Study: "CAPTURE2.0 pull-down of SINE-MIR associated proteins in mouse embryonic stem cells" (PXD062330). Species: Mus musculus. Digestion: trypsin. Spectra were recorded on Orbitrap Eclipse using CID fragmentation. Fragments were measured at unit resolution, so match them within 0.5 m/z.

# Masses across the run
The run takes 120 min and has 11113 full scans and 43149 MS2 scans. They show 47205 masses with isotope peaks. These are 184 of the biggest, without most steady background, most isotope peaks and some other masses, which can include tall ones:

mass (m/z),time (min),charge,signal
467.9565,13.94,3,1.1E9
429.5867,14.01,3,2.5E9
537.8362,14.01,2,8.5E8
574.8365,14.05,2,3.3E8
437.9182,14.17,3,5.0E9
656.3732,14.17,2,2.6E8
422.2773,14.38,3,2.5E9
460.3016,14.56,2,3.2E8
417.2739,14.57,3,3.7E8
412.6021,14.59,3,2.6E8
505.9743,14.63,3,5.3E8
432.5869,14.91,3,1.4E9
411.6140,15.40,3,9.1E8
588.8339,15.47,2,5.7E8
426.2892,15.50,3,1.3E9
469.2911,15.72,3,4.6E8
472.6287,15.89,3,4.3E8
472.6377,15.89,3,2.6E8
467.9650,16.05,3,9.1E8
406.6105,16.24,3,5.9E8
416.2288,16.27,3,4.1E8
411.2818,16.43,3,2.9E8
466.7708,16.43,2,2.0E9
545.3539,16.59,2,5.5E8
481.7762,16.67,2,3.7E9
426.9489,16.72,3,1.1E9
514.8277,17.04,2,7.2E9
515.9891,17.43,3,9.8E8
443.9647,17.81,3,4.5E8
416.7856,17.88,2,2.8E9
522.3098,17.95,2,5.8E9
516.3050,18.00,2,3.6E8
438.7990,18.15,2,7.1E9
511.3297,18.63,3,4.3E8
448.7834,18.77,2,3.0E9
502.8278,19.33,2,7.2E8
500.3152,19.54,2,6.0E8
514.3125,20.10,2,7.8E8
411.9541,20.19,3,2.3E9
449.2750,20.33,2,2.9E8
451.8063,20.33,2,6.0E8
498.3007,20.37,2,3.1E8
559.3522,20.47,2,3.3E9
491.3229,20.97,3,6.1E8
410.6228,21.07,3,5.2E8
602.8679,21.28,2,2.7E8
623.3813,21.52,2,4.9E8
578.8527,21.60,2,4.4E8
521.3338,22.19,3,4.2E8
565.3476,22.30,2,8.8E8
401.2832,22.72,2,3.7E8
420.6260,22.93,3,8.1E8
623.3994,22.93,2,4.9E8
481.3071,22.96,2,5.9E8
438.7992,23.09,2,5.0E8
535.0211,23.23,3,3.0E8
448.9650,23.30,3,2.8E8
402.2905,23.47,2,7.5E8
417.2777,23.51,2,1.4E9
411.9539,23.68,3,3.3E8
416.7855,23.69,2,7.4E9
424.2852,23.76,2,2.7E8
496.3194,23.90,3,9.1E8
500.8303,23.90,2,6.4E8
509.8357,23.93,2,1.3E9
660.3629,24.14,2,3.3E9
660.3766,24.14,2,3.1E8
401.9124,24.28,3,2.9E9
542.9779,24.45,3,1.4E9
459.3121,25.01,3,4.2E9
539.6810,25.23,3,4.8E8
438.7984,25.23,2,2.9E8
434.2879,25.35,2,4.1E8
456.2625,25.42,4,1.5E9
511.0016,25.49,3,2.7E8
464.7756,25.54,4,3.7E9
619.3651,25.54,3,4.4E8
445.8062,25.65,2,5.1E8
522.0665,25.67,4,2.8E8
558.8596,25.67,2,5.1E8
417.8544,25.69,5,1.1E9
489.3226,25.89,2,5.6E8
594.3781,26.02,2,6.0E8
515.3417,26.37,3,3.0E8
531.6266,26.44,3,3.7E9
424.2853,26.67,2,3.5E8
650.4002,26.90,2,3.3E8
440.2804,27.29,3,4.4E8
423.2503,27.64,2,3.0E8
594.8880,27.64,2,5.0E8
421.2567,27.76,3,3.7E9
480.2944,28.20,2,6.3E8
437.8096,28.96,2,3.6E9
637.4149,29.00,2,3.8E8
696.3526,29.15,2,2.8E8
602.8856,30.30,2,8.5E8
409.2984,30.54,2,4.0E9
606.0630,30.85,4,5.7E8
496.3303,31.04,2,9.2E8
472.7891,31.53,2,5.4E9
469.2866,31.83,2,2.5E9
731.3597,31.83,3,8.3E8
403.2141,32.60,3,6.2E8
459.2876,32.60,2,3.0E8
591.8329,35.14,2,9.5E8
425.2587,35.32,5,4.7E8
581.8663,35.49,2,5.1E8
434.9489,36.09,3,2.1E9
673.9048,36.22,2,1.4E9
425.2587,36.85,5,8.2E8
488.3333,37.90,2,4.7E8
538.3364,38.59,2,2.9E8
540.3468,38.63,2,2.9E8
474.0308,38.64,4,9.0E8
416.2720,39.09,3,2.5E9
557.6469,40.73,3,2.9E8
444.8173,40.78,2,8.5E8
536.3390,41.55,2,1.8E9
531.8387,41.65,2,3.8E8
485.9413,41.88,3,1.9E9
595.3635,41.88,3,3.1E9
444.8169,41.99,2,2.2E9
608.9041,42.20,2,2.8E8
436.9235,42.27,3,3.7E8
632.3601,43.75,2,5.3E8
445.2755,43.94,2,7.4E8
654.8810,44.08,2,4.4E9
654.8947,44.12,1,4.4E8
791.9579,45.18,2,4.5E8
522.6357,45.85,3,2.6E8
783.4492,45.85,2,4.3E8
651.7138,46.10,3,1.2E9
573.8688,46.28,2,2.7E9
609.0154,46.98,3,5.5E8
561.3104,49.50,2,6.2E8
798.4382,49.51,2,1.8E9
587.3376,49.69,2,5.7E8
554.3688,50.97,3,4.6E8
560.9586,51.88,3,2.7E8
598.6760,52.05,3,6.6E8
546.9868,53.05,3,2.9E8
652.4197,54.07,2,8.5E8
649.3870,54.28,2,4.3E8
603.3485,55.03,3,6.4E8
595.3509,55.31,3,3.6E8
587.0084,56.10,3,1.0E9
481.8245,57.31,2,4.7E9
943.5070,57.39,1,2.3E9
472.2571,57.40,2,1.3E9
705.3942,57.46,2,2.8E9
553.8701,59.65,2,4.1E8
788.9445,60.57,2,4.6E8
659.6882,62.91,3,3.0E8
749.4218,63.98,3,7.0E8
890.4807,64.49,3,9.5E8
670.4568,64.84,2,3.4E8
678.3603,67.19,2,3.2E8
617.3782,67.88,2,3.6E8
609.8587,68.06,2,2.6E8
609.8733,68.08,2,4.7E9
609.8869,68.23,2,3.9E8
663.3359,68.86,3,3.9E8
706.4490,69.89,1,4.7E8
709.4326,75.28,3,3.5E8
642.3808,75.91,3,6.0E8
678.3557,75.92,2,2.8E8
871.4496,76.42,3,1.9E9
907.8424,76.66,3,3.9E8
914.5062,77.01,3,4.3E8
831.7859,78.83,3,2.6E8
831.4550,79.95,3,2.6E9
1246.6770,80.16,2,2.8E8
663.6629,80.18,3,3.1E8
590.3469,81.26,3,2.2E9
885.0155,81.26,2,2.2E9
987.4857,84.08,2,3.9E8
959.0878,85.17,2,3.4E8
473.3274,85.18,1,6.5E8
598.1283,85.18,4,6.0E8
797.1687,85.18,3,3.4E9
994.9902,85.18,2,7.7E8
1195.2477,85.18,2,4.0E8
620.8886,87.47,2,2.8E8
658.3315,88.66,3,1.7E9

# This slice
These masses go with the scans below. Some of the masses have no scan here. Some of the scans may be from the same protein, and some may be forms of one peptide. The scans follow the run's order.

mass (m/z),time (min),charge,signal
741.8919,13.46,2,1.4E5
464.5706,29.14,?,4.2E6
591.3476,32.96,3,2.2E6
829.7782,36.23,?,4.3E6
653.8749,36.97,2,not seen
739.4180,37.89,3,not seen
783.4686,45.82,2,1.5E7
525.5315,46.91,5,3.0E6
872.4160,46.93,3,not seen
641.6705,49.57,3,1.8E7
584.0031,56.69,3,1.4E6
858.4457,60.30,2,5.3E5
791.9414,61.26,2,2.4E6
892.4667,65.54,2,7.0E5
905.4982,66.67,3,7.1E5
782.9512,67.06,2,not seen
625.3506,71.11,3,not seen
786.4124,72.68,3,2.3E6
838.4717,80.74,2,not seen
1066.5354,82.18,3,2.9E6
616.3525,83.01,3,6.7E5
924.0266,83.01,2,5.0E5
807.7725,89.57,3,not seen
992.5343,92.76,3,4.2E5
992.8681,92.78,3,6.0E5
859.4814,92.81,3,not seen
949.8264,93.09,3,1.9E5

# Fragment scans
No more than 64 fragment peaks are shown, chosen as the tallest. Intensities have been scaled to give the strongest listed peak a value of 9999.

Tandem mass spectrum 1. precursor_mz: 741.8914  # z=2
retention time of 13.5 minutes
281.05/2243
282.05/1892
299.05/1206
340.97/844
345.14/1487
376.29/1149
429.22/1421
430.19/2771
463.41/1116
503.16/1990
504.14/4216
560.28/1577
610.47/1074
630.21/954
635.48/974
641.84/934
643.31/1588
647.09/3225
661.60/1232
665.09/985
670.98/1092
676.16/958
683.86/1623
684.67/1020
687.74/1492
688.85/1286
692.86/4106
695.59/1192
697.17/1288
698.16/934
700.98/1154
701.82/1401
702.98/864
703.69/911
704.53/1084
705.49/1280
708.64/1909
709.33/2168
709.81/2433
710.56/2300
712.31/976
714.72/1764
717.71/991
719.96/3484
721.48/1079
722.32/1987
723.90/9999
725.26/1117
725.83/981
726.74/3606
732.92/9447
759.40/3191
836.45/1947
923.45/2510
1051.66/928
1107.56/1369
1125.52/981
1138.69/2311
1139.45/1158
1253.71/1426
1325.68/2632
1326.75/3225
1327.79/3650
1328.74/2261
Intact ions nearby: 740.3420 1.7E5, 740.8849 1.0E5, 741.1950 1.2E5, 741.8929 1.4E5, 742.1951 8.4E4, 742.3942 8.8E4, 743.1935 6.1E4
Possible identities: {"(+229.16)-DSQSGGSTASK(+229.16)": "high"}
Peak labels: 376.29 [y1]; 463.41 [y2]; 635.48 [y4]; 722.32 [y5]; 836.45 [y7]; 923.45 [y8]; 1051.66 [y9]; 1138.69 [y10]; 345.14 [b1]; 560.28 [b3]; 647.09 [b4]; 1107.56 [b10]; 630.21 [b4-NH3]; 732.92 [prec-H2O++]

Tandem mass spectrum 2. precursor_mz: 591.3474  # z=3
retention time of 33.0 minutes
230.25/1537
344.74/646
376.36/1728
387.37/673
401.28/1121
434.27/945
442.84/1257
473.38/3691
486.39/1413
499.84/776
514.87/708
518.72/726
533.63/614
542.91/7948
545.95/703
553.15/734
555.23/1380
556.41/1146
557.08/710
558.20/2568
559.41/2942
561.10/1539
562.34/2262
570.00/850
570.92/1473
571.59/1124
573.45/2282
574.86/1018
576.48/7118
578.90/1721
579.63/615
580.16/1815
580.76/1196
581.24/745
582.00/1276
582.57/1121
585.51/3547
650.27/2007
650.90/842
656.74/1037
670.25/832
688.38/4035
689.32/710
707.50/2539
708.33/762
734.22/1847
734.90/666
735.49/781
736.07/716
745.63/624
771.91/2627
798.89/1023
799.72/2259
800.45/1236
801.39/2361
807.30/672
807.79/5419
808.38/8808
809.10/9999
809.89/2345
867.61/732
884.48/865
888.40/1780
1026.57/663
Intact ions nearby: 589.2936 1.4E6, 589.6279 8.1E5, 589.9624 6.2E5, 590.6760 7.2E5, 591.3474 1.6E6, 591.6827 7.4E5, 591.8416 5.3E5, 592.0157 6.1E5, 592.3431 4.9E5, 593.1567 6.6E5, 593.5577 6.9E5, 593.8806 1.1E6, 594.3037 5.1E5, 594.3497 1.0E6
Possible identities: {"(+229.16)-ETVELSPTGRPK(+229.16)": "high"}
Peak labels: 376.36 [y1]; 473.38 [y2]; 884.48 [y6]; 442.84 [y6++]; 486.39 [y7++]; 542.91 [y8++]; 707.50 [y11++]; 559.41 [b3]; 688.38 [b4]; 801.39 [b5]; 888.40 [b6]; 650.27 [b10++]; 867.61 [y6-NH3]; 585.51 [prec-H2O+++]; 689.32 [b4 isotope]

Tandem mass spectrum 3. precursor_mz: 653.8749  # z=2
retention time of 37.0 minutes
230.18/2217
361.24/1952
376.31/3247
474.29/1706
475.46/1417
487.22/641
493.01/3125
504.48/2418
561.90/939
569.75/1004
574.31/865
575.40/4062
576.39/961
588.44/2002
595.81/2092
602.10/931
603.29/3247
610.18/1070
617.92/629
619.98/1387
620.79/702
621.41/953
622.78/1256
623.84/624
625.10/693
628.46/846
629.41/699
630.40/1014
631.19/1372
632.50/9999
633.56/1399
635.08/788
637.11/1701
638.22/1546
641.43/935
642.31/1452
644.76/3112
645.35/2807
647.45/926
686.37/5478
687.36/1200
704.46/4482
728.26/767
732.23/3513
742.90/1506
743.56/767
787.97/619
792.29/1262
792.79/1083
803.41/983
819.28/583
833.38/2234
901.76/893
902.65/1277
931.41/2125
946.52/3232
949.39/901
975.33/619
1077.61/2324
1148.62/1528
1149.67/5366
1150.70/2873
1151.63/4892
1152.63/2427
Possible identities: {"(+229.16)-MLEEAQK(+229.16)": "high"}
Peak labels: 376.31 [y1]; 575.40 [y3]; 704.46 [y4]; 833.38 [y5]; 946.52 [y6]; 361.24 [b1]; 474.29 [b2]; 603.29 [b3]; 732.23 [b4]; 803.41 [b5]; 931.41 [b6]; 487.22 [y2-NH3]; 644.76 [prec-H2O++]; 576.39 [y3 isotope]

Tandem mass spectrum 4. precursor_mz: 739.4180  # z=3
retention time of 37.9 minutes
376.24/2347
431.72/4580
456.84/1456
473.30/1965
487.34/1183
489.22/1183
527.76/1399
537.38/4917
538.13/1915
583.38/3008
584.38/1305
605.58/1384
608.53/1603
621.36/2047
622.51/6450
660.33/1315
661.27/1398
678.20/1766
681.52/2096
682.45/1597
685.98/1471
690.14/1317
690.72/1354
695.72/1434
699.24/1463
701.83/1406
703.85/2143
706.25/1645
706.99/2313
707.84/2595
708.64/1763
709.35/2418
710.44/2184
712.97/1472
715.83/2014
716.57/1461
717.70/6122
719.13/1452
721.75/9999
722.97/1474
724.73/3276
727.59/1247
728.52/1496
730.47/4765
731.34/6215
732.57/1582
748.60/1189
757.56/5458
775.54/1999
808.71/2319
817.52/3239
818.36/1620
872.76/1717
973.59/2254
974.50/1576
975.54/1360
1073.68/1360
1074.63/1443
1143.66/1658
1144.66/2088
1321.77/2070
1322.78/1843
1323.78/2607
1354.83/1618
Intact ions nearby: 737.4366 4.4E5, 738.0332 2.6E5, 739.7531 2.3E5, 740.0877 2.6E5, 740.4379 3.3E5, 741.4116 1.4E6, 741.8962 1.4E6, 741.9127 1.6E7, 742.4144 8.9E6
Possible identities: {"(+229.16)-K(+229.16)C(+57.02)N(+0.98)GQPVPFQQPK(+229.16)": "fairly high"}
Peak labels: 376.24 [y1]; 473.30 [y2]; 973.59 [y6]; 487.34 [y6++]; 1354.83 [y10]; 678.20 [y10++]; 431.72 [b3++]; 1144.66 [b6]; 622.51 [b7++]; 808.71 [b10++]; 872.76 [b11++]; 583.38 [y3-H2O]; 730.47 [b2-NH3]; 584.38 [y3-H2O isotope]; 974.50 [y6 isotope]

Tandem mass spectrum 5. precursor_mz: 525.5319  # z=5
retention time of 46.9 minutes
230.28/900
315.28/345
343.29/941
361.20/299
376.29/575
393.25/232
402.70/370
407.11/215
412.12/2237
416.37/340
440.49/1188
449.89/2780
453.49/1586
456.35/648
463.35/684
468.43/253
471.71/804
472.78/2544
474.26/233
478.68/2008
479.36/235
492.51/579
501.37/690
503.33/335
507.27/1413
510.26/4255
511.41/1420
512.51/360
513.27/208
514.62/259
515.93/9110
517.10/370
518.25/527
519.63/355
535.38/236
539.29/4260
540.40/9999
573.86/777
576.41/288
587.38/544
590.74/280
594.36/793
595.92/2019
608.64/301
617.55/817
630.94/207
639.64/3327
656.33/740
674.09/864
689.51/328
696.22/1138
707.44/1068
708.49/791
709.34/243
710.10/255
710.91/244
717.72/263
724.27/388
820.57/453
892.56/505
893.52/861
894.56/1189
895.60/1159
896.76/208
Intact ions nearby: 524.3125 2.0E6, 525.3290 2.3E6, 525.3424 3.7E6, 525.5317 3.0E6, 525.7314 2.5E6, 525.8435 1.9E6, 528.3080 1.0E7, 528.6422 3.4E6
Possible identities: {"(+229.16)-IK(+229.16)IEHPGLSIGDTAK(+229.16)K(+229.16)": "high"}
Peak labels: 376.29 [y1]; 453.49 [y4++]; 539.29 [y6++]; 595.92 [y7++]; 639.64 [y8++]; 696.22 [y9++]; 515.93 [y11+++]; 343.29 [b1]; 471.71 [b4++]; 540.40 [b5++]; 617.55 [b7++]; 674.09 [b8++]; 449.89 [b8+++]; 478.68 [b9+++]; 315.28 [a1]

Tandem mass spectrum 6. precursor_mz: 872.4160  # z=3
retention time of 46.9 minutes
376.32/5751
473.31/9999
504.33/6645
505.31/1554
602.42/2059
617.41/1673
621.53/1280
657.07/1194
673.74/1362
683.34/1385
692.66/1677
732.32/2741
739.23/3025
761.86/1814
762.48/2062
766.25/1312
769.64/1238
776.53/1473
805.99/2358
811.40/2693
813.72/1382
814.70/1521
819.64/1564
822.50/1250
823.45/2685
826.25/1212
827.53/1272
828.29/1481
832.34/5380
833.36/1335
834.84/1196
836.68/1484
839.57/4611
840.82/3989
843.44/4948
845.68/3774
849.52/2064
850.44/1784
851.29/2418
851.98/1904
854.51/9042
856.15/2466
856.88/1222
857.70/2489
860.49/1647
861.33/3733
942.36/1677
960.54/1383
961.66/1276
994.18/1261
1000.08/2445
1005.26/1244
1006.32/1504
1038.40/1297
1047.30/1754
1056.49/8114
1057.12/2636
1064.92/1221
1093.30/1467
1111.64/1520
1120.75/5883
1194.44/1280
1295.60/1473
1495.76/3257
Possible identities: {"(+229.16)-DNEDESSSTTSLC(+57.02)VEDIQK(+229.16)": "high"}
Peak labels: 376.32 [y1]; 504.33 [y2]; 617.41 [y3]; 732.32 [y4]; 861.33 [y5]; 960.54 [y6]; 761.86 [y11++]; 832.34 [b5]; 1006.32 [b7]; 1093.30 [b8]; 1194.44 [b9]; 1295.60 [b10]; 1495.76 [b12]; 828.29 [b13++]; 942.36 [b15++]; 1000.08 [b16++]; 1056.49 [b17++]; 739.23 [b12-H2O++]; 1111.64 [b18-H2O++]; 1120.75 [b18++ or y7]; 505.31 [y2 isotope]; 833.36 [b5 isotope]

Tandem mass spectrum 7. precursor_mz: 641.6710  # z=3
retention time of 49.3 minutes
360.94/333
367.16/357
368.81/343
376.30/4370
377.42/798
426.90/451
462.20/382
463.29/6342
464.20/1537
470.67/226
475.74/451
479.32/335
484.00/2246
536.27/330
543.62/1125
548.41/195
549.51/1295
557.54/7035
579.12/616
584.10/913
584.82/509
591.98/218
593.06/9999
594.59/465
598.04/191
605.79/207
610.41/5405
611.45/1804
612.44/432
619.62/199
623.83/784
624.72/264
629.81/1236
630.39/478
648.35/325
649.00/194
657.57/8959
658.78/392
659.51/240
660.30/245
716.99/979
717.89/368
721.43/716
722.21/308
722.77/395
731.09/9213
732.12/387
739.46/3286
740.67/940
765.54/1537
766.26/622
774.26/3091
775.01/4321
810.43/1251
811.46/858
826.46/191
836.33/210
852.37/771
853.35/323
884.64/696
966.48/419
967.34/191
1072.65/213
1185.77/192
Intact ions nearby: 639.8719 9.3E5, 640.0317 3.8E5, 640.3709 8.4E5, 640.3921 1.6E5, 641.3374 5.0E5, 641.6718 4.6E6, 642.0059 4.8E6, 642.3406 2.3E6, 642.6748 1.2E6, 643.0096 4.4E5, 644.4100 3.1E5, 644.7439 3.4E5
Possible identities: {"(+229.16)-HPDSSVNFAEFSK(+229.16)": "high"}
Peak labels: 376.30 [y1]; 463.29 [y2]; 610.41 [y3]; 739.46 [y4]; 810.43 [y5]; 479.32 [y6++]; 536.27 [y7++]; 629.81 [y9++]; 367.16 [b1]; 852.37 [b6]; 426.90 [b6++]; 966.48 [b7]; 484.00 [b7++]; 557.54 [b8++]; 593.06 [b9++]; 657.57 [b10++]; 731.09 [b11++]; 774.26 [b12++]; 765.54 [b12-H2O++]; 611.45 [y3 isotope]; 853.35 [b6 isotope]; 967.34 [b7 isotope]

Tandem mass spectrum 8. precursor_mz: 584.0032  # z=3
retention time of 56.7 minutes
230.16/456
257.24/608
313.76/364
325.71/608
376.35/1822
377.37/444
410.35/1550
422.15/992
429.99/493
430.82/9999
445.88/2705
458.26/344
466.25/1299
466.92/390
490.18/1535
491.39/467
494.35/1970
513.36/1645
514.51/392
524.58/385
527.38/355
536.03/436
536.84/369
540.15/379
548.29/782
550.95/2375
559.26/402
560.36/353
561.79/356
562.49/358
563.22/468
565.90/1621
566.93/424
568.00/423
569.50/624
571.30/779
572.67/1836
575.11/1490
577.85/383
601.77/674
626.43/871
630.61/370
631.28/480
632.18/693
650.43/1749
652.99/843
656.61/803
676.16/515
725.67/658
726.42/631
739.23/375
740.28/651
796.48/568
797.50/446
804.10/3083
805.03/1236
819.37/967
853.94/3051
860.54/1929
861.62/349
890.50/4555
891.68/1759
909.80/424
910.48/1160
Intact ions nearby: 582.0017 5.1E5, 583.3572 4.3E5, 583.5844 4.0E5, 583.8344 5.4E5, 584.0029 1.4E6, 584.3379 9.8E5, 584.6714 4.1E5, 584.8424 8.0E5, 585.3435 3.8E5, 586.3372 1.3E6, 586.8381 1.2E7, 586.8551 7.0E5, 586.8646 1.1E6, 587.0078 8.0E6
Possible identities: {"(+229.16)-EVVVYAPLC(+57.02)NK(+229.16)": "high"}
Peak labels: 376.35 [y1]; 490.18 [y2]; 650.43 [y3]; 860.54 [y5]; 430.82 [y5++]; 466.25 [y6++]; 458.26 [b2]; 656.61 [b4]; 819.37 [b5]; 410.35 [b5++]; 890.50 [b6]; 445.88 [b6++]; 494.35 [b7++]; 550.95 [b8++]; 377.37 [y1 isotope]; 861.62 [y5 isotope]; 891.68 [b6 isotope]

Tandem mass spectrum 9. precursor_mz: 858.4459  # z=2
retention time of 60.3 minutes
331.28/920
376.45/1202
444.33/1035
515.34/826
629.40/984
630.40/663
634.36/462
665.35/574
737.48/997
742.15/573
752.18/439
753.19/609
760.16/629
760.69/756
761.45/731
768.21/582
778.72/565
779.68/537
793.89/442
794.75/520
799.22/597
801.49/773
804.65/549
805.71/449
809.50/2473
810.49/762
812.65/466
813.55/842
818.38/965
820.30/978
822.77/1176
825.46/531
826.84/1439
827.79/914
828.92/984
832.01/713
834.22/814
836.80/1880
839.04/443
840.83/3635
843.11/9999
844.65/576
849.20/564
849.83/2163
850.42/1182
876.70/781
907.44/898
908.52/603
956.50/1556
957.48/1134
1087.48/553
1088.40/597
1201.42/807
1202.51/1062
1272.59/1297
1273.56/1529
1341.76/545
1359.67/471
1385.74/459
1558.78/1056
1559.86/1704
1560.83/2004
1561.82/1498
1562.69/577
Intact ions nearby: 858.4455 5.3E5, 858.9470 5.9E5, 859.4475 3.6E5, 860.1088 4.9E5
Possible identities: {"(+229.16)-TIANMFGSC(+57.02)EK(+229.16)": "high"}
Peak labels: 376.45 [y1]; 665.35 [y3]; 809.50 [y5]; 956.50 [y6]; 1087.48 [y7]; 1272.59 [y9]; 1385.74 [y10]; 331.28 [b1]; 444.33 [b2]; 515.34 [b3]; 629.40 [b4]; 907.44 [b6]; 850.42 [prec-NH3++]; 810.49 [y5 isotope]; 908.52 [b6 isotope]; 957.48 [y6 isotope]

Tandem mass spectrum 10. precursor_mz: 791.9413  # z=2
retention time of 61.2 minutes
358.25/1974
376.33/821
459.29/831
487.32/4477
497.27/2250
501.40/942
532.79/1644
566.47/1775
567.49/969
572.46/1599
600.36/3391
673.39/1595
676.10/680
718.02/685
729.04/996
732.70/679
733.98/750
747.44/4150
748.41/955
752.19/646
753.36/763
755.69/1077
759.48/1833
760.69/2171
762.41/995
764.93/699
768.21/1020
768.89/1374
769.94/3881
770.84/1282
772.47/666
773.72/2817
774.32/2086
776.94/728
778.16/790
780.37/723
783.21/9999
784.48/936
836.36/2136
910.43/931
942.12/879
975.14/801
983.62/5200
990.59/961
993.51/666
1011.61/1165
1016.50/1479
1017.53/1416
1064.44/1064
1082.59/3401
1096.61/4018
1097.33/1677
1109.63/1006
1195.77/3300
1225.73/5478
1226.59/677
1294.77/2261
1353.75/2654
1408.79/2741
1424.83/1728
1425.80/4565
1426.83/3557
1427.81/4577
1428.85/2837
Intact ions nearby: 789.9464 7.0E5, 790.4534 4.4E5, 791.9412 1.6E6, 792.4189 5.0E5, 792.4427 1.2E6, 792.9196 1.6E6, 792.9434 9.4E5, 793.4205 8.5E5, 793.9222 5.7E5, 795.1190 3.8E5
Possible identities: {"(+229.16)-QEIFYTAIVNR": "high"}
Peak labels: 501.40 [y4]; 673.39 [y6]; 836.36 [y7]; 983.62 [y8]; 1096.61 [y9]; 1225.73 [y10]; 358.25 [b1]; 487.32 [b2]; 600.36 [b3]; 747.44 [b4]; 910.43 [b5]; 1011.61 [b6]; 1082.59 [b7]; 1195.77 [b8]; 1294.77 [b9]; 1408.79 [b10]; 993.51 [b6-H2O]; 459.29 [a2]; 572.46 [y5 or a3]; 783.21 [prec-H2O++]; 748.41 [b4 isotope]; 1226.59 [y10 isotope]

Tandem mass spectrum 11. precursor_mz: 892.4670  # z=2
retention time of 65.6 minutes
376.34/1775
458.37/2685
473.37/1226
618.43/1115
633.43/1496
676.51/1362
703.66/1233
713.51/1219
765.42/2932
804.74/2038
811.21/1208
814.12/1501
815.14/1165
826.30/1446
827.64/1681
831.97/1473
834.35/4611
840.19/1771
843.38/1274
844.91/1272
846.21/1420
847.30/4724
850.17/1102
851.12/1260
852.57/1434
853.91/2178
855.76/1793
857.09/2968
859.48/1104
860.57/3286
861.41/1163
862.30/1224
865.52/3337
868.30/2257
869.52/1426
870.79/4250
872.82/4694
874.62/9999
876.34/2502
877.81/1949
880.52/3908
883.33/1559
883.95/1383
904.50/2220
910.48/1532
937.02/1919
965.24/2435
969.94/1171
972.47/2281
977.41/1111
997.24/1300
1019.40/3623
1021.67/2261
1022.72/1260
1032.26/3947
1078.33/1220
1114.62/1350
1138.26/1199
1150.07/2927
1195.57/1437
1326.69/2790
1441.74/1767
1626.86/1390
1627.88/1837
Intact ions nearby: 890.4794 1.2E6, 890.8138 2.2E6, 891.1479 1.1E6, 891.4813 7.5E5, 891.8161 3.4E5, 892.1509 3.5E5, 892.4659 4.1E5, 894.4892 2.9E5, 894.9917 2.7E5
Possible identities: {"(+229.16)-IDMSLDDFQNK(+229.16)": "high"}
Peak labels: 376.34 [y1]; 618.43 [y3]; 765.42 [y4]; 880.52 [y5]; 1195.57 [y8]; 1326.69 [y9]; 1441.74 [y10]; 458.37 [b2]; 676.51 [b4]; 904.50 [b6]; 1019.40 [b7]; 473.37 [y2-NH3]

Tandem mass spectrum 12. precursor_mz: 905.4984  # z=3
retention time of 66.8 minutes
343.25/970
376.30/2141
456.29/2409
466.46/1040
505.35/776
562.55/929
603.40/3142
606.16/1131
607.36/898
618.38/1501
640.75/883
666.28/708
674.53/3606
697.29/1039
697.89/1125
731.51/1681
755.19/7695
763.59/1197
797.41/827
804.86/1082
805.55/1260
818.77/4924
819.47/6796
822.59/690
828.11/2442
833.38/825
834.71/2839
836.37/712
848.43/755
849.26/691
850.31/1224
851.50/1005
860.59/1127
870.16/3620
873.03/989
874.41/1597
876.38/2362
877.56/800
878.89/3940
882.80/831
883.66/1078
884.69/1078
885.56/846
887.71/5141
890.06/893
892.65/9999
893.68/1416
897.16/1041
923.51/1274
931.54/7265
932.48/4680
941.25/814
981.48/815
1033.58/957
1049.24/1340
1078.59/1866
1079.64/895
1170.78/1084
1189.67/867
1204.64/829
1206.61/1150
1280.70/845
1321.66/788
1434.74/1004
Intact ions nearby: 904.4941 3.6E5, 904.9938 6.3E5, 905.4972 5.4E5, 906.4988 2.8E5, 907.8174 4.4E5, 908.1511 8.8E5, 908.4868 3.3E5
Possible identities: {"(+229.16)-K(+229.16)SINYSELDQFPSELEK(+229.16)": "high"}
Peak labels: 376.30 [y1]; 505.35 [y2]; 618.38 [y3]; 931.54 [y6]; 466.46 [y6++]; 1078.59 [y7]; 1206.61 [y8]; 1321.66 [y9]; 1434.74 [y10]; 674.53 [b2]; 1280.70 [b7]; 697.89 [b8++]; 755.19 [b9++]; 818.77 [b10++]; 892.65 [b11++]; 941.25 [b12++]; 1049.24 [b14++]; 1189.67 [y8-NH3]; 883.66 [b11-H2O++ or b4-H2O]; 932.48 [y6 isotope]; 1079.64 [y7 isotope]

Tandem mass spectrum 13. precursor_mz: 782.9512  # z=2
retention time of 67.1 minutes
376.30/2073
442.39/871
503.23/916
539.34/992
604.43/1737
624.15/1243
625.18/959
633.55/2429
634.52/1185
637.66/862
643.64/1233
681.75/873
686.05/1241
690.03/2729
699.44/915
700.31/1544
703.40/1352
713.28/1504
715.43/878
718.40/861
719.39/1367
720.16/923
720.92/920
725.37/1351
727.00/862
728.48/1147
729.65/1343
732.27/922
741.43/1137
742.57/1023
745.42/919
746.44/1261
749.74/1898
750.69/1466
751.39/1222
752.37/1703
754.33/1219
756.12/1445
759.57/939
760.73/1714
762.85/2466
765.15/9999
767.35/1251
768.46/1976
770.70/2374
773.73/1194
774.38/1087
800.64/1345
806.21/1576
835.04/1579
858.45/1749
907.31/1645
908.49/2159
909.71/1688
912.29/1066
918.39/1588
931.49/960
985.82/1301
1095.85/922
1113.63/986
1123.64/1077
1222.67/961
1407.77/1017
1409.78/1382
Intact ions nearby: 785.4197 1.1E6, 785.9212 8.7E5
Possible identities: {"(+229.16)-LVLNFDEEK(+229.16)": "fairly high"}
Peak labels: 376.30 [y1]; 1123.64 [y7]; 1222.67 [y8]; 442.39 [b2]; 931.49 [b6]

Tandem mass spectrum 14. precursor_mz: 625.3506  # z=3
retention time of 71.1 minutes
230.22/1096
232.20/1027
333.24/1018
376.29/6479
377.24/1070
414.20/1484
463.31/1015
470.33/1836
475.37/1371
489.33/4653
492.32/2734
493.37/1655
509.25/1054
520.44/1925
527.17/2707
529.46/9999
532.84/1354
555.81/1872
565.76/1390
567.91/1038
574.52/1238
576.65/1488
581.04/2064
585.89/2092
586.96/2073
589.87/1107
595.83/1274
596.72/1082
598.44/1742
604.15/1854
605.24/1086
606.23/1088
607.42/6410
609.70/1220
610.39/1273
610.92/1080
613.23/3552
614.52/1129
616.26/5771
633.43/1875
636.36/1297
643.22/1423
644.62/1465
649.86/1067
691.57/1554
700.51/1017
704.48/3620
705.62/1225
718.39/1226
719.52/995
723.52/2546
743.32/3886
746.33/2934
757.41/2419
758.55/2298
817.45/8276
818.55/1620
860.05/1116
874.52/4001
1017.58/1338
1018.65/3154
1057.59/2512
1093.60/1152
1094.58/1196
Possible identities: {"(+229.16)-FTPEIPTLLYHGTR": "high"}
Peak labels: 333.24 [y3]; 470.33 [y4]; 633.43 [y5]; 746.33 [y6]; 1057.59 [y9]; 529.46 [y9++]; 585.89 [y10++]; 704.48 [b4]; 817.45 [b5]; 616.26 [y5-NH3]; 705.62 [b4 isotope]; 818.55 [b5 isotope]

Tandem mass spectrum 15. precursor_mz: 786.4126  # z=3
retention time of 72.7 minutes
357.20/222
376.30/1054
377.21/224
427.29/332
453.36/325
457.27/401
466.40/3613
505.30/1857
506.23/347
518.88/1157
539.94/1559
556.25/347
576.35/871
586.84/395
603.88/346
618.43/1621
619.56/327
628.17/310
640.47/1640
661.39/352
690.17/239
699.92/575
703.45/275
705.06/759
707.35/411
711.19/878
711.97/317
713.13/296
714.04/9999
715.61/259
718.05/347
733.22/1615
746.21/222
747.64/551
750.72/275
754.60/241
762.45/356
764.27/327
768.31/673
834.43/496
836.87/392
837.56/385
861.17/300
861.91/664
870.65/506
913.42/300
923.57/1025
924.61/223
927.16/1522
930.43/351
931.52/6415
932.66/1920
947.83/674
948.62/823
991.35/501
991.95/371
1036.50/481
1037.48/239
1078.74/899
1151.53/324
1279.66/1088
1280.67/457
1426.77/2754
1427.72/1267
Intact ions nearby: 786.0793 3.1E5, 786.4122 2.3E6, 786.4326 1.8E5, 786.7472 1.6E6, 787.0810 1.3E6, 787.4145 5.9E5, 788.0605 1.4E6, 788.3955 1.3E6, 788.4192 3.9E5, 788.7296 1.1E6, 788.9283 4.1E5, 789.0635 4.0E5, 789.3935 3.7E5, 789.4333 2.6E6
Compared with scan 12, this peptide measures about 357.26 Da lighter. The peaks in common include scan 12's y1, y2, y3, y6, y6++ and y7. Moved by the same mass, divided by the ion's charge: scan 12's b7 to 923.57 (b6 here), b8++ to 518.88 (b7++ here), b9++ to 576.35 (b8++ here), b10++ to 640.47 (b9++ here), b11++ to 714.04 (b10++ here).
Possible identities: {"(+229.16)-SINYSELDQFPSELEK(+229.16)": "high"}
Peak labels: 376.30 [y1]; 505.30 [y2]; 618.43 [y3]; 834.43 [y5]; 931.52 [y6]; 466.40 [y6++]; 1078.74 [y7]; 539.94 [y7++]; 603.88 [y8++]; 661.39 [y9++]; 718.05 [y10++]; 707.35 [b4]; 923.57 [b6]; 1036.50 [b7]; 518.88 [b7++]; 1151.53 [b8]; 576.35 [b8++]; 1279.66 [b9]; 640.47 [b9++]; 1426.77 [b10]; 714.04 [b10++]; 762.45 [b11++]; 927.16 [b14++]; 377.21 [y1 isotope]; 506.23 [y2 isotope]; 619.56 [y3 isotope]; 924.61 [b6 isotope]; 932.66 [y6 isotope]; 1037.48 [b7 isotope]; 1280.67 [b9 isotope]; 1427.72 [b10 isotope]

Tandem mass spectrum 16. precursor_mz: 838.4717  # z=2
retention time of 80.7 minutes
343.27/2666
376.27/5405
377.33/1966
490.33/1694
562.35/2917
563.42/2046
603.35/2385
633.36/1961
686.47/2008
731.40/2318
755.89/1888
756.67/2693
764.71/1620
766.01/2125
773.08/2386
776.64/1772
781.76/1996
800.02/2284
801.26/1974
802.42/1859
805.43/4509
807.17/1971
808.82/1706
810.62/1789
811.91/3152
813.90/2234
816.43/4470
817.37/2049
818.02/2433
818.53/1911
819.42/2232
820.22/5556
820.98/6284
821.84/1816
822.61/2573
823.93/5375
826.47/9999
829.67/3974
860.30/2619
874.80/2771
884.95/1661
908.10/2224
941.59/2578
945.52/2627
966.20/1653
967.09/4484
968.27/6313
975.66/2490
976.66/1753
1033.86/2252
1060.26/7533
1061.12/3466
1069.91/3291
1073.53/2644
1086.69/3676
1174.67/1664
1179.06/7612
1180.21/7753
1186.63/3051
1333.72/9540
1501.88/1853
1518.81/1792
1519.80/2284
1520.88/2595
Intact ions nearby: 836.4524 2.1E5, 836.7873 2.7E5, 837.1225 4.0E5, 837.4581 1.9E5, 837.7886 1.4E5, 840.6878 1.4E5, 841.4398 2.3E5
Possible identities: {"(+229.16)-IFLQEWQVVER": "high"}
Peak labels: 816.43 [y6]; 945.52 [y7]; 1073.53 [y8]; 1186.63 [y9]; 1333.72 [y10]; 343.27 [b1]; 490.33 [b2]; 603.35 [b3]; 731.40 [b4]; 1174.67 [b7]; 1501.88 [b10]; 829.67 [prec-H2O++]; 817.37 [y6 isotope]

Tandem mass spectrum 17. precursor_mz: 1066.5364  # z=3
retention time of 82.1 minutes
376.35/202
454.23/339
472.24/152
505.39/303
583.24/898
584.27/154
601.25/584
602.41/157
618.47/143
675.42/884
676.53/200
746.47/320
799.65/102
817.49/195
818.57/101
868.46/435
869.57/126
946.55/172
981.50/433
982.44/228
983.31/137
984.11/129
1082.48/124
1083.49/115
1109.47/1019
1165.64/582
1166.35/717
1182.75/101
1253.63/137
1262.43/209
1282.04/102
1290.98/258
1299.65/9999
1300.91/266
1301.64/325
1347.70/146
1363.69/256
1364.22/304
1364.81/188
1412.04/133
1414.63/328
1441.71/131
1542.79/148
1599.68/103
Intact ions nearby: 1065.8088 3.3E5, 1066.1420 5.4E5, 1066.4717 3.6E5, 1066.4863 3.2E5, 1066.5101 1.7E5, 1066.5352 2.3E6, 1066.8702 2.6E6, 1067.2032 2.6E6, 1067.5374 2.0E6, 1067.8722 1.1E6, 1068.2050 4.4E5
Possible identities: {"(+42.01)-AEQTEPAVITPAMLEEEEQLEAAGLEK(+229.16)": "high"}
Peak labels: 376.35 [y1]; 505.39 [y2]; 675.42 [y4]; 746.47 [y5]; 817.49 [y6]; 946.55 [y7]; 1109.47 [y18++]; 1165.64 [y19++]; 1299.65 [y22++]; 472.24 [b4]; 601.25 [b5]; 868.46 [b8]; 981.50 [b9]; 1262.43 [b23++]; 454.23 [b4-H2O]; 583.24 [b5-H2O]; 584.27 [b5-H2O isotope]; 602.41 [b5 isotope]; 676.53 [y4 isotope]; 818.57 [y6 isotope]; 869.57 [b8 isotope]; 982.44 [b9 isotope]

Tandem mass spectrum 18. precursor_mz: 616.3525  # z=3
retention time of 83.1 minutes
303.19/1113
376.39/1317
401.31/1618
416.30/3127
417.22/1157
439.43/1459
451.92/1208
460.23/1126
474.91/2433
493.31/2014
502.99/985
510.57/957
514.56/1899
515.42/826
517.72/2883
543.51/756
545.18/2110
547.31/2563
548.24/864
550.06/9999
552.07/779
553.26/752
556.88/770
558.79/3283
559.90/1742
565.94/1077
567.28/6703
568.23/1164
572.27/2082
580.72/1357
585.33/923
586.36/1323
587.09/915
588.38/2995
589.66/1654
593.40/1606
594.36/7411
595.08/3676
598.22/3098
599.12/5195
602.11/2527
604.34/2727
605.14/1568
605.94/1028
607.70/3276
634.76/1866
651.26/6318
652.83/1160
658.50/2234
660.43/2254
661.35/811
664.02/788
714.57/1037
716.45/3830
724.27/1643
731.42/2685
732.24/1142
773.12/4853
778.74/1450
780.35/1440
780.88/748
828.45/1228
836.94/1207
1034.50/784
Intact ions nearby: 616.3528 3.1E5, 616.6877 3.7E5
Possible identities: {"(+229.16)-TVQC(+57.02)IATIALMIQR": "fairly high"}
Peak labels: 303.19 [y2]; 416.30 [y3]; 547.31 [y4]; 660.43 [y5]; 731.42 [y6]; 558.79 [b8++]; 594.36 [b9++]; 651.26 [b10++]; 716.45 [b11++]; 773.12 [b12++]; 836.94 [b13++]; 493.31 [b7-H2O++]; 550.06 [b8-H2O++]; 585.33 [b9-H2O++]; 417.22 [y3 isotope]; 548.24 [y4 isotope]; 661.35 [y5 isotope]; 732.24 [y6 isotope]

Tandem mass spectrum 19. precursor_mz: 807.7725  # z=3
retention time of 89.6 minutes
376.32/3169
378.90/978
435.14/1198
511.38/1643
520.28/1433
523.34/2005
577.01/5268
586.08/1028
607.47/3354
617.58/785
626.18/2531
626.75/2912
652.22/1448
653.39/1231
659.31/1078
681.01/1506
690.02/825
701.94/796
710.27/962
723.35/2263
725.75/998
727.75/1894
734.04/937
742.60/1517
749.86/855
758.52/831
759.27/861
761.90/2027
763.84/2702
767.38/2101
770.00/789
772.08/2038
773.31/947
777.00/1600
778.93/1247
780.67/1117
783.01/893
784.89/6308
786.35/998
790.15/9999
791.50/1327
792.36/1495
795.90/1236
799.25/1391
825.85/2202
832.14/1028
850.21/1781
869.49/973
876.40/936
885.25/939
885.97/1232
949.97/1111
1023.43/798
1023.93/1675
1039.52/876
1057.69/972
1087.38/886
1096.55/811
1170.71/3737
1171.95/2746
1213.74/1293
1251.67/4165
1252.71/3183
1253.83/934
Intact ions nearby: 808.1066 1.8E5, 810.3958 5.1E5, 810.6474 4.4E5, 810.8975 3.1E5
Possible identities: {"(+229.16)-LVC(+57.02)GPLSTLPNWMAEFK(+229.16)": "high"}
Peak labels: 376.32 [y1]; 523.34 [y2]; 723.35 [y4]; 1251.67 [y8]; 777.00 [y11++]; 659.31 [b4]; 869.49 [b6]; 1057.69 [b8]; 1170.71 [b9]; 586.08 [b9++]; 784.89 [b12++]; 850.21 [b13++]; 949.97 [b15++]; 617.58 [y8-H2O++]; 577.01 [b9-H2O++]; 1252.71 [y8 isotope]

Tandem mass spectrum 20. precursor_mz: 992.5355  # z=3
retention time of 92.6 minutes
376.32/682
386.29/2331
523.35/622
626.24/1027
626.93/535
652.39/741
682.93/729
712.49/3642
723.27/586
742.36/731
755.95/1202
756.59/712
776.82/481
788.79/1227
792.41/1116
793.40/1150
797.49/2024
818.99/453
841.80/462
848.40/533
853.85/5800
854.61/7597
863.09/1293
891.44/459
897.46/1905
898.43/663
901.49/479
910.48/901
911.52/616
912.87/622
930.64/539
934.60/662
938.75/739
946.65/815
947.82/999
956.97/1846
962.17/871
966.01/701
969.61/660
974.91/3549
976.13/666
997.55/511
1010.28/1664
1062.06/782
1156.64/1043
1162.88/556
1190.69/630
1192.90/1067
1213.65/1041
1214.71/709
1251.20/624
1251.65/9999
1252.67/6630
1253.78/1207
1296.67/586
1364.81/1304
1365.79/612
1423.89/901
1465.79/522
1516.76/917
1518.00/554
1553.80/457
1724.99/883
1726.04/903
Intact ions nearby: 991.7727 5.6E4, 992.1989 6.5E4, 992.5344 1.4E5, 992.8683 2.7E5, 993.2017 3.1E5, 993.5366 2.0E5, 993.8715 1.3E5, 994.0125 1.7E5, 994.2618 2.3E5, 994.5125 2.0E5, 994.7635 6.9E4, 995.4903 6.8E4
Compared with scan 19, the neutral mass is about 554.29 Da heavier. The peaks in common include that scan's y1, y2, y8 and y11++. Moved by the same mass, divided by the ion's charge: scan 19's b4 to 1213.65 (b10 here), b6 to 1423.89 (b12 here), b9 to 1724.99 (b15 here), b9++ to 863.09 (b15++ here).
Possible identities: {"(+229.16)-GVPGPFLVC(+57.02)GPLSTLPNWMAEFK(+229.16)": "high"}
Peak labels: 376.32 [y1]; 523.35 [y2]; 652.39 [y3]; 854.61 [y5]; 1251.65 [y8]; 626.24 [y8++]; 1364.81 [y9]; 682.93 [y9++]; 1465.79 [y10]; 776.82 [y11++]; 910.48 [y14++]; 386.29 [b2]; 897.46 [b7]; 1156.64 [b9]; 1213.65 [b10]; 1423.89 [b12]; 712.49 [b12++]; 755.95 [b13++]; 1724.99 [b15]; 863.09 [b15++]; 1162.88 [b20++]; 901.49 [y14-H2O++]; 797.49 [b14-H2O++]; 853.85 [b15-H2O++]; 898.43 [b7 isotope]; 1214.71 [b10 isotope]; 1252.67 [y8 isotope]; 1365.79 [y9 isotope]; 1726.04 [b15 isotope]

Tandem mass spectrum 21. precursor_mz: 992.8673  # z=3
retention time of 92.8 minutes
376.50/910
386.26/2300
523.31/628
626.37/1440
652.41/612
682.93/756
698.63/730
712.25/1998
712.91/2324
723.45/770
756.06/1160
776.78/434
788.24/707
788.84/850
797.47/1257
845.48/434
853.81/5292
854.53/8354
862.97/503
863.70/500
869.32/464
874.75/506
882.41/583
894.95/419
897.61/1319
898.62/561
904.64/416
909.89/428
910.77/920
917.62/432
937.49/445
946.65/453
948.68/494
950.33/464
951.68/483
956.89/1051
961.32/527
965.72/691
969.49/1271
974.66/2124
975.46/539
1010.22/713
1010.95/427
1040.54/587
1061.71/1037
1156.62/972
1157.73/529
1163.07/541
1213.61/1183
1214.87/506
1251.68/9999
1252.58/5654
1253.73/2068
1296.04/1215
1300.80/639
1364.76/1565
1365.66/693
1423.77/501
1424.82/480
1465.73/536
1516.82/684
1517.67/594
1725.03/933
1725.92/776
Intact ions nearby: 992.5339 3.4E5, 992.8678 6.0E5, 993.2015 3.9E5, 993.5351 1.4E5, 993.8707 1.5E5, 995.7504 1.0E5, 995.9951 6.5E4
Possible identities: {"(+229.16)-GVPGPFLVC(+57.02)GPLSTLPNWMAEFK(+229.16) isolated at M+1": "high"}
Peak labels: 376.50 [y1]; 523.31 [y2]; 652.41 [y3]; 723.45 [y4]; 854.53 [y5]; 1040.54 [y6]; 1251.68 [y8]; 626.37 [y8++]; 1364.76 [y9]; 682.93 [y9++]; 1465.73 [y10]; 910.77 [y14++]; 1296.04 [y21++]; 386.26 [b2]; 897.61 [b7]; 1156.62 [b9]; 1213.61 [b10]; 1423.77 [b12]; 712.25 [b12++]; 756.06 [b13++]; 1725.03 [b15]; 862.97 [b15++]; 1061.71 [b18++]; 1300.80 [b22++]; 797.47 [b14-H2O++]; 853.81 [b15-H2O++]; 898.62 [b7 isotope]; 1157.73 [b9 isotope]; 1252.58 [y8 isotope]; 1365.66 [y9 isotope]; 1424.82 [b12 isotope]; 1725.92 [b15 isotope]

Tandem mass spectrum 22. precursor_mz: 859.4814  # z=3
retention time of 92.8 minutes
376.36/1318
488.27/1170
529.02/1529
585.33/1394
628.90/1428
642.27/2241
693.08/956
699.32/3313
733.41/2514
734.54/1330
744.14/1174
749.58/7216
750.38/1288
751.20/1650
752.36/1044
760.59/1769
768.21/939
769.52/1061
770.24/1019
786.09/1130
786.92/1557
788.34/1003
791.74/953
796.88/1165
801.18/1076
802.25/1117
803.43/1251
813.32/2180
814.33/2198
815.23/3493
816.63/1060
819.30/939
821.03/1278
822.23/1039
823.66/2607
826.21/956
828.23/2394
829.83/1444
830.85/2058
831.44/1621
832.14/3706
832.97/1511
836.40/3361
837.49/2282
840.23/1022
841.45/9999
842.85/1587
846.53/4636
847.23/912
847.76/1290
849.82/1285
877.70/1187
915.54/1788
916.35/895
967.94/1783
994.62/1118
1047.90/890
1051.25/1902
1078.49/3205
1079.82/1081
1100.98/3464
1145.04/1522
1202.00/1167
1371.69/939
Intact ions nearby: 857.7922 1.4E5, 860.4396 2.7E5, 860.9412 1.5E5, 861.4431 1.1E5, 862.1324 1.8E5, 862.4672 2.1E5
Possible identities: {"(+229.16)-TAAFLLPILSQIYTDGPGEALR isolated at M+1": "fairly high"}
Peak labels: 488.27 [y4]; 642.27 [y6]; 699.32 [y7]; 814.33 [y8]; 1078.49 [y10]; 760.59 [y14++]; 733.41 [b5]; 846.53 [b6]; 693.08 [b11++]; 749.58 [b12++]; 831.44 [b13++]; 915.54 [y9 or a7]; 734.54 [b5 isotope]

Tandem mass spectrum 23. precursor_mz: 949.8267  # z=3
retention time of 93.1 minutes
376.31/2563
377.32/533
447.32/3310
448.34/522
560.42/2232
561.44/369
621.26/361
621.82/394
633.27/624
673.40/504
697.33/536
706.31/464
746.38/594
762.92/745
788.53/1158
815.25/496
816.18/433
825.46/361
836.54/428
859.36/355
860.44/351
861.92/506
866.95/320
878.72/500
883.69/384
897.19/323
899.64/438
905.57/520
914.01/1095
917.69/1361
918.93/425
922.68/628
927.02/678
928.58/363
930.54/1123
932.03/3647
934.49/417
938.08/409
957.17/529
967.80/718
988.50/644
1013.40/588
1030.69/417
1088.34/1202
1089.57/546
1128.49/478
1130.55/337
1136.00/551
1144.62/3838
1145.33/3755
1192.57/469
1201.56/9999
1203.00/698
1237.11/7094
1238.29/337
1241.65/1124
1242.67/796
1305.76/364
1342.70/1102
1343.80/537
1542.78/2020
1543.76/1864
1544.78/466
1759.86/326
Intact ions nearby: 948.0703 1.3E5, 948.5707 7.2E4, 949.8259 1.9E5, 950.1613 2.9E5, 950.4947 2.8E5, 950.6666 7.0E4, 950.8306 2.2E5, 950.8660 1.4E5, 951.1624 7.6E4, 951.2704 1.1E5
Possible identities: {"(+229.16)-SFESWFDITSLSETAEDIIAK(+229.16)": "high"}
Peak labels: 376.31 [y1]; 447.32 [y2]; 560.42 [y3]; 673.40 [y4]; 788.53 [y5]; 917.69 [y6]; 988.50 [y7]; 1305.76 [y10]; 1013.40 [b6]; 1128.49 [b7]; 1241.65 [b8]; 1342.70 [b9]; 1542.78 [b11]; 930.54 [b14++]; 1030.69 [b16++]; 1088.34 [b17++]; 1144.62 [b18++]; 1201.56 [b19++]; 899.64 [y6-H2O]; 762.92 [b11-H2O++]; 957.17 [b15-H2O++]; 377.32 [y1 isotope]; 448.34 [y2 isotope]; 561.44 [y3 isotope]; 1242.67 [b8 isotope]; 1343.80 [b9 isotope]; 1543.76 [b11 isotope]

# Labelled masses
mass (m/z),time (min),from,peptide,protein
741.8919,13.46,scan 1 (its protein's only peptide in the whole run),(+229.16)-DSQSGGSTASK(+229.16),D1Pas1 (rests on one peptide)
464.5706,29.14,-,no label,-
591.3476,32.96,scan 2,(+229.16)-ETVELSPTGRPK(+229.16),Hells
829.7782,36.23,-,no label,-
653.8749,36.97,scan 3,(+229.16)-MLEEAQK(+229.16),Hells
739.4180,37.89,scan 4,(+229.16)-K(+229.16)C(+57.02)N(+0.98)GQPVPFQQPK(+229.16),Hells
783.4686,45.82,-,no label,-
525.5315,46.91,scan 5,(+229.16)-IK(+229.16)IEHPGLSIGDTAK(+229.16)K(+229.16),Hmgb2
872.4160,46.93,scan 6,(+229.16)-DNEDESSSTTSLC(+57.02)VEDIQK(+229.16),Hells
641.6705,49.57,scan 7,(+229.16)-HPDSSVNFAEFSK(+229.16),Hmgb2
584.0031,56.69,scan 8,(+229.16)-EVVVYAPLC(+57.02)NK(+229.16),Hells
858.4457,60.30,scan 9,(+229.16)-TIANMFGSC(+57.02)EK(+229.16),Hells
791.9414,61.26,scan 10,(+229.16)-QEIFYTAIVNR,Hells
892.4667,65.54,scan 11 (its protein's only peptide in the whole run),(+229.16)-IDMSLDDFQNK(+229.16),Bclaf3 (rests on one peptide)
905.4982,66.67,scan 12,(+229.16)-K(+229.16)SINYSELDQFPSELEK(+229.16),Hells
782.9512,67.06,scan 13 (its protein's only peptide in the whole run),(+229.16)-LVLNFDEEK(+229.16),Nol12 (rests on one peptide)
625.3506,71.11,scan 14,(+229.16)-FTPEIPTLLYHGTR,Hells
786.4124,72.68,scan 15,(+229.16)-SINYSELDQFPSELEK(+229.16),Hells
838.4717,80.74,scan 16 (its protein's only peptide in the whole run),(+229.16)-IFLQEWQVVER,Msantd5f5 (rests on one peptide)
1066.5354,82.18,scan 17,(+42.01)-AEQTEPAVITPAMLEEEEQLEAAGLEK(+229.16),Hells
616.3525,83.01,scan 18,(+229.16)-TVQC(+57.02)IATIALMIQR,Hells
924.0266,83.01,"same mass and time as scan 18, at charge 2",(+229.16)-TVQC(+57.02)IATIALMIQR,Hells
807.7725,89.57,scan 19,(+229.16)-LVC(+57.02)GPLSTLPNWMAEFK(+229.16),Hells
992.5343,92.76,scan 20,(+229.16)-GVPGPFLVC(+57.02)GPLSTLPNWMAEFK(+229.16),Hells
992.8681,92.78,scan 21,(+229.16)-GVPGPFLVC(+57.02)GPLSTLPNWMAEFK(+229.16) isolated at M+1,Hells
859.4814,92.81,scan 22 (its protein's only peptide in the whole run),(+229.16)-TAAFLLPILSQIYTDGPGEALR isolated at M+1,D1Pas1 (rests on one peptide)
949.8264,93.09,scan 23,(+229.16)-SFESWFDITSLSETAEDIIAK(+229.16),Hells

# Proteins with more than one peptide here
- Scans 1 and 22: 2 peptides of Putative ATP-dependent RNA helicase Pl10 (D1Pas1, P16381). These scans cover residues 25-35 and 230-251 of its 660 residues.
- Scans 2, 3, 4, 6, 8, 9, 10, 12, 14, 15, 17, 18, 19, 20, 21 and 23: 15 peptides of Lymphocyte-specific helicase (Hells, Q60848). These scans cover residues 2-28, 32-38, 140-158, 187-199, 238-274, 276-289, 393-413, 448-492 and 497-513 of its 821 residues.
- Scans 5 and 7: 2 peptides of High mobility group protein B2 (Hmgb2, P30681). These scans cover residues 31-43 and 113-128 of its 210 residues.